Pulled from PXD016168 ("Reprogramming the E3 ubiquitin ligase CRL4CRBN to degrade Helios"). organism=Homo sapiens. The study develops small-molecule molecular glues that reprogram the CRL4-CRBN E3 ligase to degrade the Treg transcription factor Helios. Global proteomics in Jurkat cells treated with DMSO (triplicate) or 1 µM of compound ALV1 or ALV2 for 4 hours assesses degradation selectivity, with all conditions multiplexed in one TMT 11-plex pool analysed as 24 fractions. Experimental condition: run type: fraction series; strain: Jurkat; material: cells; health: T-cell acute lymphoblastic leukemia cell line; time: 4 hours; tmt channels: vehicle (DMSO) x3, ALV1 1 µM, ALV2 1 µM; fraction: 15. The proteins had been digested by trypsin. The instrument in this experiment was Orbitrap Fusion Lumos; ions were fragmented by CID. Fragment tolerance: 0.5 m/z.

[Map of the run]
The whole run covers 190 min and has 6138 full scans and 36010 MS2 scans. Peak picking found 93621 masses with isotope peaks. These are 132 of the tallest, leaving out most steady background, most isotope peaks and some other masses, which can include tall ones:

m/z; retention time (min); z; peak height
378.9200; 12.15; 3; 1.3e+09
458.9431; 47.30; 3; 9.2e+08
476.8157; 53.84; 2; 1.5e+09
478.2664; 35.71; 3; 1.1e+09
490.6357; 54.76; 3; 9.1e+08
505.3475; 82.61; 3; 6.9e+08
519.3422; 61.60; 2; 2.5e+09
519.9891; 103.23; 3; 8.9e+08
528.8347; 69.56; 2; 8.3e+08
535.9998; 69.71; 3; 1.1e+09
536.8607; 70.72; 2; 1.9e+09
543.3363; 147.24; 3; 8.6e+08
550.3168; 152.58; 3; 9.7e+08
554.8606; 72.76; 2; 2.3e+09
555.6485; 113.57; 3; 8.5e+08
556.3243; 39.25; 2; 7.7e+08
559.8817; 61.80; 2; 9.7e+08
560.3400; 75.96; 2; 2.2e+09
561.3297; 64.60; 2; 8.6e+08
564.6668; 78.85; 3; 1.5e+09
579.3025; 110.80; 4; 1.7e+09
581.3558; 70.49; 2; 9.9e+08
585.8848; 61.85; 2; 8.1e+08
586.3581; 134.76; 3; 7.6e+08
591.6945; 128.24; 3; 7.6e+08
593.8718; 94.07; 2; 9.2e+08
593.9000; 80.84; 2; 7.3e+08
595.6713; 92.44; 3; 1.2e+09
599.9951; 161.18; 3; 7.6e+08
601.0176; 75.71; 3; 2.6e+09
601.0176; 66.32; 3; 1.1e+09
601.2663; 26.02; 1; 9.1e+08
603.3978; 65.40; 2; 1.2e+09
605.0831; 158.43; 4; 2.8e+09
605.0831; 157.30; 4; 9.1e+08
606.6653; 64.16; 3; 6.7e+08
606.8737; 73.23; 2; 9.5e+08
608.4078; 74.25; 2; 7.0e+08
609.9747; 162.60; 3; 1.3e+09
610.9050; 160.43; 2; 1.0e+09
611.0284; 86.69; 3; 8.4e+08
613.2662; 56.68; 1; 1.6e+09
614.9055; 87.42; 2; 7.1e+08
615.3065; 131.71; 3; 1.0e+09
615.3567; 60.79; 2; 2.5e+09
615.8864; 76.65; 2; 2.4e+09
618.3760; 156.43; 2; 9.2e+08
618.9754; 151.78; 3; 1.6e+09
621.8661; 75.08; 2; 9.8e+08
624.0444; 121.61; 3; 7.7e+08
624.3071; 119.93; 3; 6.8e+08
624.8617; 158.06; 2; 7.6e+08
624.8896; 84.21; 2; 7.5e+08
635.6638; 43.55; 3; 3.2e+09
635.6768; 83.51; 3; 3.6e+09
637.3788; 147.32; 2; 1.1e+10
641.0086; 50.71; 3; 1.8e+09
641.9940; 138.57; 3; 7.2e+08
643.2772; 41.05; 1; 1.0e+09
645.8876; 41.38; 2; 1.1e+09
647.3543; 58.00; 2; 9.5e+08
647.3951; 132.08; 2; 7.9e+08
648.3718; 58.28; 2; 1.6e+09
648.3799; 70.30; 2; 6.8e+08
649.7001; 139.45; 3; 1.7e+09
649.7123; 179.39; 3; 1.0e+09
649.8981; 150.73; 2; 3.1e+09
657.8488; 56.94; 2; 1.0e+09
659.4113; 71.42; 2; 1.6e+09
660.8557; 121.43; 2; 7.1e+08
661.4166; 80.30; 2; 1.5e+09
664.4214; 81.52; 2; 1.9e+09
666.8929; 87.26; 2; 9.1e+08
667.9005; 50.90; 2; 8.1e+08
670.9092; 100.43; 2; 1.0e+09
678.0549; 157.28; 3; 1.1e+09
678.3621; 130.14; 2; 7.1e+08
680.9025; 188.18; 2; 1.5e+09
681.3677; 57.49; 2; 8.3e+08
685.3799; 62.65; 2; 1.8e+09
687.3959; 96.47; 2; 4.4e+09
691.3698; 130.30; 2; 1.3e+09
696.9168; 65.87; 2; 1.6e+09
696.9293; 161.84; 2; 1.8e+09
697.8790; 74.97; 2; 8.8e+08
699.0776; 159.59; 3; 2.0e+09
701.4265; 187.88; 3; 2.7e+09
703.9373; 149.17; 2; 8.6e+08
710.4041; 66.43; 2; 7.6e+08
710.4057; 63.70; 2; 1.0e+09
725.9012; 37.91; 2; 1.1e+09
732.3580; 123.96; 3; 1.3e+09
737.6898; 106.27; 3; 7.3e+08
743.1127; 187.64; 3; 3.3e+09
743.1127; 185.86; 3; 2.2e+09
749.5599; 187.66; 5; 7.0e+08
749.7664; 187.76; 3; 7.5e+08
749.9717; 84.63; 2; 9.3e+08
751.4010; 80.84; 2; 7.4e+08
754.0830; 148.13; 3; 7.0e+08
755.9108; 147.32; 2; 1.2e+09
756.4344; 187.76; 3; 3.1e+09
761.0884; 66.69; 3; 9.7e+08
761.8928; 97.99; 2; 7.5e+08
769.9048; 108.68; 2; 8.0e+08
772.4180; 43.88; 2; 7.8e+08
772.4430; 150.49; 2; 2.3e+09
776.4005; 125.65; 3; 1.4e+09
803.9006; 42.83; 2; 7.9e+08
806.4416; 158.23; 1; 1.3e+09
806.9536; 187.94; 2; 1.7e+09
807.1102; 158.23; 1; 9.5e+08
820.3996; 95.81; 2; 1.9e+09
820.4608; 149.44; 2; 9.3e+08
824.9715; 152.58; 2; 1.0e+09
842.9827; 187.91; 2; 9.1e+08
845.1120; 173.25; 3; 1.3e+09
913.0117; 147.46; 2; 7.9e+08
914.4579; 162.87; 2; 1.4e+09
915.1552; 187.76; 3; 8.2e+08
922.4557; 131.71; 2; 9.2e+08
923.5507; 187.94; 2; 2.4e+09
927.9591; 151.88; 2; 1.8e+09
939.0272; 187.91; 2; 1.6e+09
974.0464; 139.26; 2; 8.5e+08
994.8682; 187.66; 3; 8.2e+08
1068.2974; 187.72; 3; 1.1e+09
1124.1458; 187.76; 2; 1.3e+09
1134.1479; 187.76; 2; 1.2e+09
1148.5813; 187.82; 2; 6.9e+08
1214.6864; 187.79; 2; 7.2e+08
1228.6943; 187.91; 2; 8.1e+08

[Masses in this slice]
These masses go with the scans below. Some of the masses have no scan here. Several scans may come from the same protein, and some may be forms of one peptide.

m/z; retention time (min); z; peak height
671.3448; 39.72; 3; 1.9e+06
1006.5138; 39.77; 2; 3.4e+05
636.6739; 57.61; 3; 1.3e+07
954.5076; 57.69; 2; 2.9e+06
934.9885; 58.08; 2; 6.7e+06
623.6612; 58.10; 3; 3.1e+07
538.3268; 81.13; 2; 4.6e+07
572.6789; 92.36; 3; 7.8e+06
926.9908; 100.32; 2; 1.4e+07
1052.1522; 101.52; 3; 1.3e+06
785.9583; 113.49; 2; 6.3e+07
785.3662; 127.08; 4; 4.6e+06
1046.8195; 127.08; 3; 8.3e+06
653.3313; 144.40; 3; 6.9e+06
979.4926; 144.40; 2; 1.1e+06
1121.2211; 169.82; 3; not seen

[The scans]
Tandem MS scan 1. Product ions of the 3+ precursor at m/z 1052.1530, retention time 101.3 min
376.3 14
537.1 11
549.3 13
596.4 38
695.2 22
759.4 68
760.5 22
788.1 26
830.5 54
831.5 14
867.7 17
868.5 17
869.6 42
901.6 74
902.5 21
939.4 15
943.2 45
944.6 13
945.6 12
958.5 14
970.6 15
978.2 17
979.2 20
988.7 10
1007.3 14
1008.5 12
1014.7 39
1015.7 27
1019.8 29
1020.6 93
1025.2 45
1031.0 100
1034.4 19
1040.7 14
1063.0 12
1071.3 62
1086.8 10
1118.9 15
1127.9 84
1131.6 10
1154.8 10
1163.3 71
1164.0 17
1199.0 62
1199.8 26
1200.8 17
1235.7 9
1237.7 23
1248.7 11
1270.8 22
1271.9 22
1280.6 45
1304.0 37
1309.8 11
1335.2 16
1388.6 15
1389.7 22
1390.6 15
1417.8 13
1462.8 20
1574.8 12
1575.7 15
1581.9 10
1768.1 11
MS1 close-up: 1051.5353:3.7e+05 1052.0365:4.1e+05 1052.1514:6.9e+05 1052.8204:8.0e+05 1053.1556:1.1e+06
Explained peaks:
  376.3 y1
  537.1 b7(2+)
  596.4 y3
  759.4 y4
  760.5 y4 M+1
  788.1 b12(2+)
  830.5 y5
  831.5 y5 M+1
  869.6 b13(2+)
  901.6 y6
  902.5 y6 M+1
  943.2 b14(2+)
  958.5 b6
  1007.3 b16(2+)
  1014.7 y7
  1015.7 y7 M+1
  1071.3 b17(2+)
  1127.9 b18(2+)
  1163.3 b19(2+)
  1199.0 b20(2+)
  1199.8 y9
  1200.8 y9 M+1
  1270.8 y10
  1388.6 b10
  1417.8 y11
  1574.8 b12
Best hit: [+229.1629]-TWGC[+57.0215]SHNNSDGEYM[+15.9949]AGQLAAYGYK[+229.1629] 99%
Protein: Threonylcarbamoyladenosine tRNA methylthiotransferase (CDKAL1, Q5VV42)

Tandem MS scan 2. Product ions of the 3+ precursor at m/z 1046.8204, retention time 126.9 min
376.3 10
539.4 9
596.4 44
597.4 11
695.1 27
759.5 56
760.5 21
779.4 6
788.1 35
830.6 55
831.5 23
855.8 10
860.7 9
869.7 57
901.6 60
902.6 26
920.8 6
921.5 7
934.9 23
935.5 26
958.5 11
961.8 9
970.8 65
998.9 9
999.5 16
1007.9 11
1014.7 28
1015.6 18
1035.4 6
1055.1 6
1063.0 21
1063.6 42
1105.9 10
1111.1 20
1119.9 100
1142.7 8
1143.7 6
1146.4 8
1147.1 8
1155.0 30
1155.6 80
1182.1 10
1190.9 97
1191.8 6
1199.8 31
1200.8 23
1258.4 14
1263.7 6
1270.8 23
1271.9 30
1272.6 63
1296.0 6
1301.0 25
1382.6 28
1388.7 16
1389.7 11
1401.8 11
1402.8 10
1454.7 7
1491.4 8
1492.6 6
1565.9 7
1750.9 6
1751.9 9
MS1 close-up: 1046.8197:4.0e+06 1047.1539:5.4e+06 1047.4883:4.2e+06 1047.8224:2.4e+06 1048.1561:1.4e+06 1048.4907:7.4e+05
Against scan 1, this peptide measures about 16.00 Da lighter. The peaks in common include scan 1's y1, y3, y4, y5, y6, y7, y9 and y10. Moved by the same mass, divided by the ion's charge: that scan's b14(2+) to 934.9, b16(2+) to 998.9, b17(2+) to 1063.0, b18(2+) to 1119.9, b19(2+) to 1155.0.
Explained peaks:
  376.3 y1
  539.4 y2
  596.4 y3
  597.4 y3 M+1
  695.1 b10(2+)
  759.5 y4
  760.5 y4 M+1
  788.1 b12(2+)
  830.6 y5
  831.5 y5 M+1
  855.8 y21(3+)
  869.7 b13(2+)
  901.6 y6
  902.6 y6 M+1
  934.9 b14(2+)
  958.5 b6
  970.8 b15(2+)
  998.9 b16(2+)
  1014.7 y7
  1015.6 y7 M+1
  1063.0 b17(2+)
  1119.9 b18(2+)
  1142.7 y8
  1143.7 y8 M+1
  1155.0 b19(2+)
  1190.9 b20(2+)
  1199.8 y9
  1200.8 y9 M+1
  1270.8 y10
  1271.9 b21(2+)
  1301.0 b22(2+)
  1382.6 b23(2+)
  1388.7 b10
  1389.7 b10 M+1
  1401.8 y11
  1402.8 y11 M+1
  1750.9 y14
Best hit: [+229.1629]-TWGC[+57.0215]SHNNSDGEYMAGQLAAYGYK[+229.1629] 99%
Protein: Threonylcarbamoyladenosine tRNA methylthiotransferase (CDKAL1, Q5VV42)

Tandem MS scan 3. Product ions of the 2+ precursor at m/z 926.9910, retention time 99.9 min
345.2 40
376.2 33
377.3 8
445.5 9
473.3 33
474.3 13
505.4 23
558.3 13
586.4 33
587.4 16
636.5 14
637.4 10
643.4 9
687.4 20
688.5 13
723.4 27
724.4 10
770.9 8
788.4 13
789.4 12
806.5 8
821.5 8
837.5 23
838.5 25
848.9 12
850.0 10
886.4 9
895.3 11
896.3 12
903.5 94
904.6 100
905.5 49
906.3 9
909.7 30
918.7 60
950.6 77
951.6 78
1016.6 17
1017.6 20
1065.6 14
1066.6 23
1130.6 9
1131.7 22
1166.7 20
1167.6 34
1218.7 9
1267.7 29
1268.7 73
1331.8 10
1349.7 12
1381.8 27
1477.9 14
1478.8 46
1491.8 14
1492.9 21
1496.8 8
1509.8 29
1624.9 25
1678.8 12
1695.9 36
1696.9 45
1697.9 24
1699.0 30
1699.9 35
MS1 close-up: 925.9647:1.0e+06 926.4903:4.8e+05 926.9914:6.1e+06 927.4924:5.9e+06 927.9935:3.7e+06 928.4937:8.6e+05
Explained peaks:
  345.2 b1
  376.2 y1
  377.3 y1 M+1
  473.3 b2
  474.3 b2 M+1
  505.4 y2
  558.3 a3
  586.4 b3
  587.4 b3 M+1
  636.5 y3
  687.4 b4
  723.4 y4
  724.4 y4 M+1
  788.4 b5
  837.5 y5
  886.4 b6-NH3
  903.5 b6
  950.6 y6
  1016.6 b7
  1065.6 y7
  1130.6 b8
  1166.7 y8
  1267.7 y9
  1331.8 b10-NH3
  1477.9 b11
  1491.8 y11-NH3
Best hit: [+229.1629]-DQLTTDLNSMEK[+229.1629] 99%
Protein: Transforming acidic coiled-coil-containing protein 3 (TACC3, Q9Y6A5)

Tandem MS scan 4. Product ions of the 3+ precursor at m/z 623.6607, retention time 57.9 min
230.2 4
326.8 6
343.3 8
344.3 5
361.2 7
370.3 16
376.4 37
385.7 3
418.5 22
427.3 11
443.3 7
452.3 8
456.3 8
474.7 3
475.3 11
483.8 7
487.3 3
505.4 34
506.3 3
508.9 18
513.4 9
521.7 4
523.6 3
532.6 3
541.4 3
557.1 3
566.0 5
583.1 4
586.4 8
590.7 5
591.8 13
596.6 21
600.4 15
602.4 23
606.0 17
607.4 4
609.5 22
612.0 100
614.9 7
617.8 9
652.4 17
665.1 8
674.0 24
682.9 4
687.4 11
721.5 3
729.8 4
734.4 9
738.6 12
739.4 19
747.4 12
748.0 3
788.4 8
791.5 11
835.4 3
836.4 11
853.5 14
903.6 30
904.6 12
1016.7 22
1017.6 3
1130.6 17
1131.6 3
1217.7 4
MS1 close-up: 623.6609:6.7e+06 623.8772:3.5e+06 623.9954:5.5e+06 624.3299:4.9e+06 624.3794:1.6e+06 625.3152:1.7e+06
Relative to scan 3, this peptide measures about 15.99 Da heavier. Shared peaks include scan 3's b3, b4, b5, b6, b7, b8, y1 and y2. Shifted by that mass: scan 3's y3 to 652.4, y4 to 739.4, y5 to 853.5.
Explained peaks:
  326.8 y3(2+)
  370.3 y4(2+)
  376.4 y1
  427.3 y5(2+)
  443.3 b6-H2O(2+)
  452.3 b6(2+)
  456.3 b2-NH3
  483.8 y6(2+)
  487.3 y2-H2O
  505.4 y2
  506.3 y2 M+1
  508.9 b7(2+)
  541.4 y7(2+)
  566.0 b8(2+)
  586.4 b3
  591.8 y8(2+)
  600.4 b9-H2O(2+)
  609.5 b9(2+)
  617.8 precursor-H2O(3+)
  652.4 y3
  674.0 b10-H2O(2+)
  682.9 b10(2+)
  687.4 b4
  721.5 y4-H2O
  738.6 b11-H2O(2+)
  739.4 y4
  747.4 b11(2+)
  788.4 b5
  835.4 y5-H2O
  836.4 y5-NH3
  853.5 y5
  903.6 b6
  904.6 b6 M+1
  1016.7 b7
  1017.6 b7 M+1
  1130.6 b8
  1131.6 b8 M+1
  1217.7 b9
Best hit: [+229.1629]-DQLTTDLNSM[+15.9949]EK[+229.1629] 99%
Protein: Transforming acidic coiled-coil-containing protein 3 (TACC3, Q9Y6A5)

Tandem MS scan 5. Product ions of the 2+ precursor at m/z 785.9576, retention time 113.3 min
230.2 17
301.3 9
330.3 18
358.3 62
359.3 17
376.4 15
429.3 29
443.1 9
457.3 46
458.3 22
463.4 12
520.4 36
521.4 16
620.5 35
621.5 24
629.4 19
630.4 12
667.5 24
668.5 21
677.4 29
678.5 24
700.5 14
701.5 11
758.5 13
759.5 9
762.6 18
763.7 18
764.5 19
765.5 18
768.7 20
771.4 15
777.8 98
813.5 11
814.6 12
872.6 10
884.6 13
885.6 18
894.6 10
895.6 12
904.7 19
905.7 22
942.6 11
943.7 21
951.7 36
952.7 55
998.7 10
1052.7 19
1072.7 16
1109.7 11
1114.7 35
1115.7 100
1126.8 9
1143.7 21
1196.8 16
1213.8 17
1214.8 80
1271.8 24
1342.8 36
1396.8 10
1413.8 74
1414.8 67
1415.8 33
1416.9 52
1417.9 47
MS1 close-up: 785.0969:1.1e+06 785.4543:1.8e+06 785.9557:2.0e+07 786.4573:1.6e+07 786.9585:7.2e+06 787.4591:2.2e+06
Explained peaks:
  330.3 a1
  358.3 b1
  359.3 b1 M+1
  376.4 y1
  429.3 a2
  457.3 b2
  463.4 y2
  520.4 y3
  521.4 y3 M+1
  620.5 b3
  667.5 y4
  677.4 b4
  762.6 a5
  764.5 y5-NH3
  777.8 precursor-NH3(2+)
  894.6 y6
  904.7 b6
  951.7 y7
  1114.7 y8
  1196.8 y9-NH3
  1213.8 y9
Best hit: [+229.1629]-QVYGLNFGSK[+229.1629] 80%; or anything else 20%

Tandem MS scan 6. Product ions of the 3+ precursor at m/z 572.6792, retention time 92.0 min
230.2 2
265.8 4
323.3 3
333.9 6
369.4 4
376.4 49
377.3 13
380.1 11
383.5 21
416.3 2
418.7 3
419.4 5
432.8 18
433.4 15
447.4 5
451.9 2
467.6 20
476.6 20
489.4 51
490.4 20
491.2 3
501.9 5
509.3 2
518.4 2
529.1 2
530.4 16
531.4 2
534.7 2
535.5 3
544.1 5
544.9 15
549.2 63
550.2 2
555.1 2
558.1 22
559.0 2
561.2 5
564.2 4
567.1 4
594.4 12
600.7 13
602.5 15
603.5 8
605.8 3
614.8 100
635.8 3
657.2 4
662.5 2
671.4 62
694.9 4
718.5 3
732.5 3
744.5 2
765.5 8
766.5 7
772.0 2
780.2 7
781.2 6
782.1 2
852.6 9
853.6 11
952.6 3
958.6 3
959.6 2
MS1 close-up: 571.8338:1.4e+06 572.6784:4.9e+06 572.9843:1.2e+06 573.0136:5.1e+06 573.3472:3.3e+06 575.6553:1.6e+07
Explained peaks:
  376.4 y1
  377.3 y1 M+1
  383.5 b5(2+) or y4(2+)
  432.8 b6(2+)
  476.6 y6(2+) or b7(2+)
  489.4 y2
  490.4 y2 M+1
  558.1 b8(2+)
  602.5 y3
  614.8 b9(2+)
  671.4 b10(2+)
  852.6 y5
Best hit: [+229.1629]-NHGQVVSYLLK[+229.1629] 99%
Protein: Ankyrin repeat domain-containing protein 40 (ANKRD40, Q6AI12)

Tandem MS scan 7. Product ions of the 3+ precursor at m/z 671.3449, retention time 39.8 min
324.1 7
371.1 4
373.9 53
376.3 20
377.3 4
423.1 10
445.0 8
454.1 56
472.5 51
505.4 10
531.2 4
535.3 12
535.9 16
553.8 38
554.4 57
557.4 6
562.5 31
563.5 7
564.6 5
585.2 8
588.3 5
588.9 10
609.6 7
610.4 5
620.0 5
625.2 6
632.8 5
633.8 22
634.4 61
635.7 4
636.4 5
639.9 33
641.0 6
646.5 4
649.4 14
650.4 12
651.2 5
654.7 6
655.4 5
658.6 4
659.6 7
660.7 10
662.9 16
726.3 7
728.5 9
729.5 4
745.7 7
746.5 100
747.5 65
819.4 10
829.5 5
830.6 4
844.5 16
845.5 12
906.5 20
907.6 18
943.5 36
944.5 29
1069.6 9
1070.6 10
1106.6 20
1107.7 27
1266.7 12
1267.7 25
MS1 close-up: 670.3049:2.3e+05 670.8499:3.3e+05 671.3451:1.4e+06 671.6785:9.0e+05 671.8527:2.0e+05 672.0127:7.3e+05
Explained peaks:
  373.9 y5(2+)
  376.3 y1
  377.3 y1 M+1
  423.1 b7(2+)
  454.1 y6(2+)
  472.5 b8(2+)
  505.4 y2
  535.3 y7(2+)
  553.8 b9(2+)
  557.4 b4
  562.5 y3
  563.5 y3 M+1
  585.2 y8(2+)
  633.8 b10(2+)
  649.4 y4
  658.6 b5
  728.5 y11(2+)
  746.5 y5
  819.4 b14(2+)
  844.5 b7
  906.5 y6
  943.5 b8
  1069.6 y7
  1106.6 b9
  1266.7 b10
Best hit: [+229.1629]-AQGATGEVYC[+57.0215]PSGEK[+229.1629] 99%
Protein: Probable E3 ubiquitin-protein ligase IRF2BPL (IRF2BPL, Q9H1B7)

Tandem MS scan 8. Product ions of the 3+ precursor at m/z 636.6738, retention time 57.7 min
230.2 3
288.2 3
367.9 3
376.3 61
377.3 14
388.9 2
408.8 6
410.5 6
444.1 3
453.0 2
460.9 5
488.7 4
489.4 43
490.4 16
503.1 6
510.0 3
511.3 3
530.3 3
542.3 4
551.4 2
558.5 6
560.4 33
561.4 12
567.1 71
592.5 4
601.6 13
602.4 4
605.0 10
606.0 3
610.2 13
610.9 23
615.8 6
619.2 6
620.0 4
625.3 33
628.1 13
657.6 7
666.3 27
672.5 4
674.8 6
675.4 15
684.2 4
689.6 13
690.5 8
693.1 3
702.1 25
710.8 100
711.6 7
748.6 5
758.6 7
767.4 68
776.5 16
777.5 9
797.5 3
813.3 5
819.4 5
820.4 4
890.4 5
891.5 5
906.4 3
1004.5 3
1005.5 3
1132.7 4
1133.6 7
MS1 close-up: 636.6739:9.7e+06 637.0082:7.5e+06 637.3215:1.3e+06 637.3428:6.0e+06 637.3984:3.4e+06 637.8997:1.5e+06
Explained peaks:
  376.3 y1
  377.3 y1 M+1
  388.9 y5(2+)
  453.0 y6(2+)
  489.4 y2
  490.4 y2 M+1
  510.0 y7(2+)
  560.4 y3
  561.4 y3 M+1
  567.1 b7(2+)
  689.6 y4
  710.8 b10(2+)
  776.5 y5
  777.5 y5 M+1
  819.4 b4
  890.4 b5
  1004.5 b6
  1132.7 b7
Best hit: [+229.1629]-QQWM[+15.9949]ANQSEALK[+229.1629] 99%
Protein: Probable E3 ubiquitin-protein ligase IRF2BPL (IRF2BPL, Q9H1B7)

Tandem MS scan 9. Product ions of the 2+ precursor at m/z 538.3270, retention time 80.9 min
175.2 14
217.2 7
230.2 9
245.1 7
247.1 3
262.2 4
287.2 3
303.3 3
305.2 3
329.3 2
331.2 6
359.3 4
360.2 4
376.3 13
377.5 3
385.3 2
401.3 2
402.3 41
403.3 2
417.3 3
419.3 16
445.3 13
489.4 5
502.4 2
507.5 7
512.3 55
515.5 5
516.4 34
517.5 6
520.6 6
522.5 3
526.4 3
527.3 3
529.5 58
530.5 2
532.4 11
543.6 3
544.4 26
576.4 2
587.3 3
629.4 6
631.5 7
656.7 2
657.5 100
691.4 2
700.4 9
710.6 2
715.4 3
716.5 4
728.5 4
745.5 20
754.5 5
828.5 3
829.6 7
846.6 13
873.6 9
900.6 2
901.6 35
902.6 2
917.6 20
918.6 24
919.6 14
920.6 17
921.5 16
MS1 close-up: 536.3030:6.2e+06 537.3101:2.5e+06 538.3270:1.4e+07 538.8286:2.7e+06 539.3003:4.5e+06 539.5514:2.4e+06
Explained peaks:
  175.2 y1
  303.3 a1
  305.2 y2-NH3
  331.2 b1
  401.3 y3-H2O
  402.3 y3-NH3
  403.3 y3-NH3 M+1
  417.3 a2
  419.3 y3
  445.3 b2
  516.4 a3
  526.4 b3-H2O
  529.5 precursor-H2O(2+)
  532.4 y4
  544.4 b3
  629.4 a4
  631.5 y5
  657.5 b4
  728.5 y6-NH3
  745.5 y6
  754.5 b5
  873.6 a6
  901.6 b6
  902.6 b6 M+1
Best hit: [+229.1629]-TNVLPFR 99%
Protein: DNA-directed RNA polymerase II subunit GRINL1A (POLR2M, P0CAP2)

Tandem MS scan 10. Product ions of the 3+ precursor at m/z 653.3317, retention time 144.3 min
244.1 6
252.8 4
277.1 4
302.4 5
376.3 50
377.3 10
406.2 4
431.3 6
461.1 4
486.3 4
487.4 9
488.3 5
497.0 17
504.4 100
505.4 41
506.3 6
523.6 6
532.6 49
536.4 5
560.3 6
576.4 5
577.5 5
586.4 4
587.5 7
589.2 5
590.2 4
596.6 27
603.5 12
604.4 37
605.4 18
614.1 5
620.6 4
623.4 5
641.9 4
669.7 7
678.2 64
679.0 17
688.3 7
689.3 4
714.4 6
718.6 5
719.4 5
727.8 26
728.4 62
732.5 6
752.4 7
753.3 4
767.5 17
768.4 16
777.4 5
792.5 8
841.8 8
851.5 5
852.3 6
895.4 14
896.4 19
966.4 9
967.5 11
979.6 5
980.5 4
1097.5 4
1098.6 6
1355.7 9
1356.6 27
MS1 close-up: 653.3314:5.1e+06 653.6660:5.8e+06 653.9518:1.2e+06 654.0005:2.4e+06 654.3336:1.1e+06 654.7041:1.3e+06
Explained peaks:
  252.8 y2(2+)
  277.1 b2
  302.4 y3(2+)
  376.3 y1
  377.3 y1 M+1
  406.2 b3
  431.3 y5(2+)
  487.4 y2-NH3 or b4-H2O
  497.0 y6(2+)
  504.4 y2
  532.6 y7(2+)
  576.4 a5
  596.6 y8(2+)
  603.5 y3
  604.4 b5
  605.4 b5 M+1
  678.2 y9(2+) or b11(2+)
  727.8 y10(2+) or b12(2+)
  732.5 y4
  767.5 b6
  895.4 b7
  966.4 b8
  1097.5 b9
  1355.7 b11
Best hit: FEEVVYQAMEEVQK[+229.1629] 99%
Protein: Transforming acidic coiled-coil-containing protein 3 (TACC3, Q9Y6A5)

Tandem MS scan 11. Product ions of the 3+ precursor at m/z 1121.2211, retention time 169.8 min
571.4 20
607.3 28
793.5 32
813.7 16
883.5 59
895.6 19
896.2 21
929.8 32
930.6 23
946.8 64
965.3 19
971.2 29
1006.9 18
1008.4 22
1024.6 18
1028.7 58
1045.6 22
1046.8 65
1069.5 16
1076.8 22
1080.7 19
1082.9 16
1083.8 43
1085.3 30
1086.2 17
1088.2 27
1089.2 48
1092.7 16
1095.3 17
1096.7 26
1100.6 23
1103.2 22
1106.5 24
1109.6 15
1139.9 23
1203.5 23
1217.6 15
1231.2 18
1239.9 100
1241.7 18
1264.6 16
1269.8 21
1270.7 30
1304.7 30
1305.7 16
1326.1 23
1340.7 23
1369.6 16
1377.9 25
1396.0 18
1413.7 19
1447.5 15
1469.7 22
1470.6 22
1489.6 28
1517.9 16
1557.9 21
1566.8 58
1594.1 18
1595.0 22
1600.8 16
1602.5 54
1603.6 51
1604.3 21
Explained peaks:
  571.4 b3
  607.3 y3
  793.5 y4
  883.5 y20(3+)
  1028.7 b8
  1304.7 y8
  1305.7 y8 M+1
  1413.7 b23(2+)
  1600.8 b13
Best hit: [+229.1629]-LVESGVDVNSQNEVN[+0.9840]GWTC[+57.0215]LHWAC[+57.0215]K[+229.1629] 35%; or [+229.1629]-LVESGVDVNSQNEVNGWTC[+57.0215]LHWAC[+57.0215]K[+229.1629] with an M+1 precursor 30%; or [+229.1629]-LVESGVDVN[+0.9840]SQNEVNGWTC[+57.0215]LHWAC[+57.0215]K[+229.1629] 5%; or anything else 30%
Deamidation and a 13C precursor both add about 1 Da.
Protein: Ankyrin repeat domain-containing protein 40 (ANKRD40, Q6AI12), if the peptide is right

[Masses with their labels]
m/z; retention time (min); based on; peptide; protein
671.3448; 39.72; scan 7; [+229.1629]-AQGATGEVYC[+57.0215]PSGEK[+229.1629]; IRF2BPL
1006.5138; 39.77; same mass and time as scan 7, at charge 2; [+229.1629]-AQGATGEVYC[+57.0215]PSGEK[+229.1629]; IRF2BPL
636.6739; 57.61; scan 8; [+229.1629]-QQWM[+15.9949]ANQSEALK[+229.1629]; IRF2BPL
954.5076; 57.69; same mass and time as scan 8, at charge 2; [+229.1629]-QQWM[+15.9949]ANQSEALK[+229.1629]; IRF2BPL
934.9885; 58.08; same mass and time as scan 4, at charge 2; [+229.1629]-DQLTTDLNSM[+15.9949]EK[+229.1629]; TACC3
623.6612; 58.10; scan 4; [+229.1629]-DQLTTDLNSM[+15.9949]EK[+229.1629]; TACC3
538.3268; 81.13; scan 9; [+229.1629]-TNVLPFR; POLR2M
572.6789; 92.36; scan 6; [+229.1629]-NHGQVVSYLLK[+229.1629]; ANKRD40
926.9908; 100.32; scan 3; [+229.1629]-DQLTTDLNSMEK[+229.1629]; TACC3
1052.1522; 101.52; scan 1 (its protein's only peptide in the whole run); [+229.1629]-TWGC[+57.0215]SHNNSDGEYM[+15.9949]AGQLAAYGYK[+229.1629]; CDKAL1 (rests on one peptide)
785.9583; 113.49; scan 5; [+229.1629]-QVYGLNFGSK[+229.1629] (uncertain); -
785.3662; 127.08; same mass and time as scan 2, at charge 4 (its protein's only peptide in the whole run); [+229.1629]-TWGC[+57.0215]SHNNSDGEYMAGQLAAYGYK[+229.1629]; CDKAL1 (rests on one peptide)
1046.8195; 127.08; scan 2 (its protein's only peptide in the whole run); [+229.1629]-TWGC[+57.0215]SHNNSDGEYMAGQLAAYGYK[+229.1629]; CDKAL1 (rests on one peptide)
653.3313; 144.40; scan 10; FEEVVYQAMEEVQK[+229.1629]; TACC3
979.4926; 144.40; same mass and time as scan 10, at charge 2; FEEVVYQAMEEVQK[+229.1629]; TACC3
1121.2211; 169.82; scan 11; [+229.1629]-LVESGVDVNSQNEVN[+0.9840]GWTC[+57.0215]LHWAC[+57.0215]K[+229.1629] (only a guess); ANKRD40, if the peptide is right

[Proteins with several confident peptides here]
- Scans 3, 4 and 10: 2 peptides of Transforming acidic coiled-coil-containing protein 3 (TACC3, Q9Y6A5). These scans cover residues 679-692 and 709-720 of its 838 residues.
- Scans 7 and 8: 2 peptides of Probable E3 ubiquitin-protein ligase IRF2BPL (IRF2BPL, Q9H1B7). These scans cover residues 567-578 and 749-763 of its 796 residues.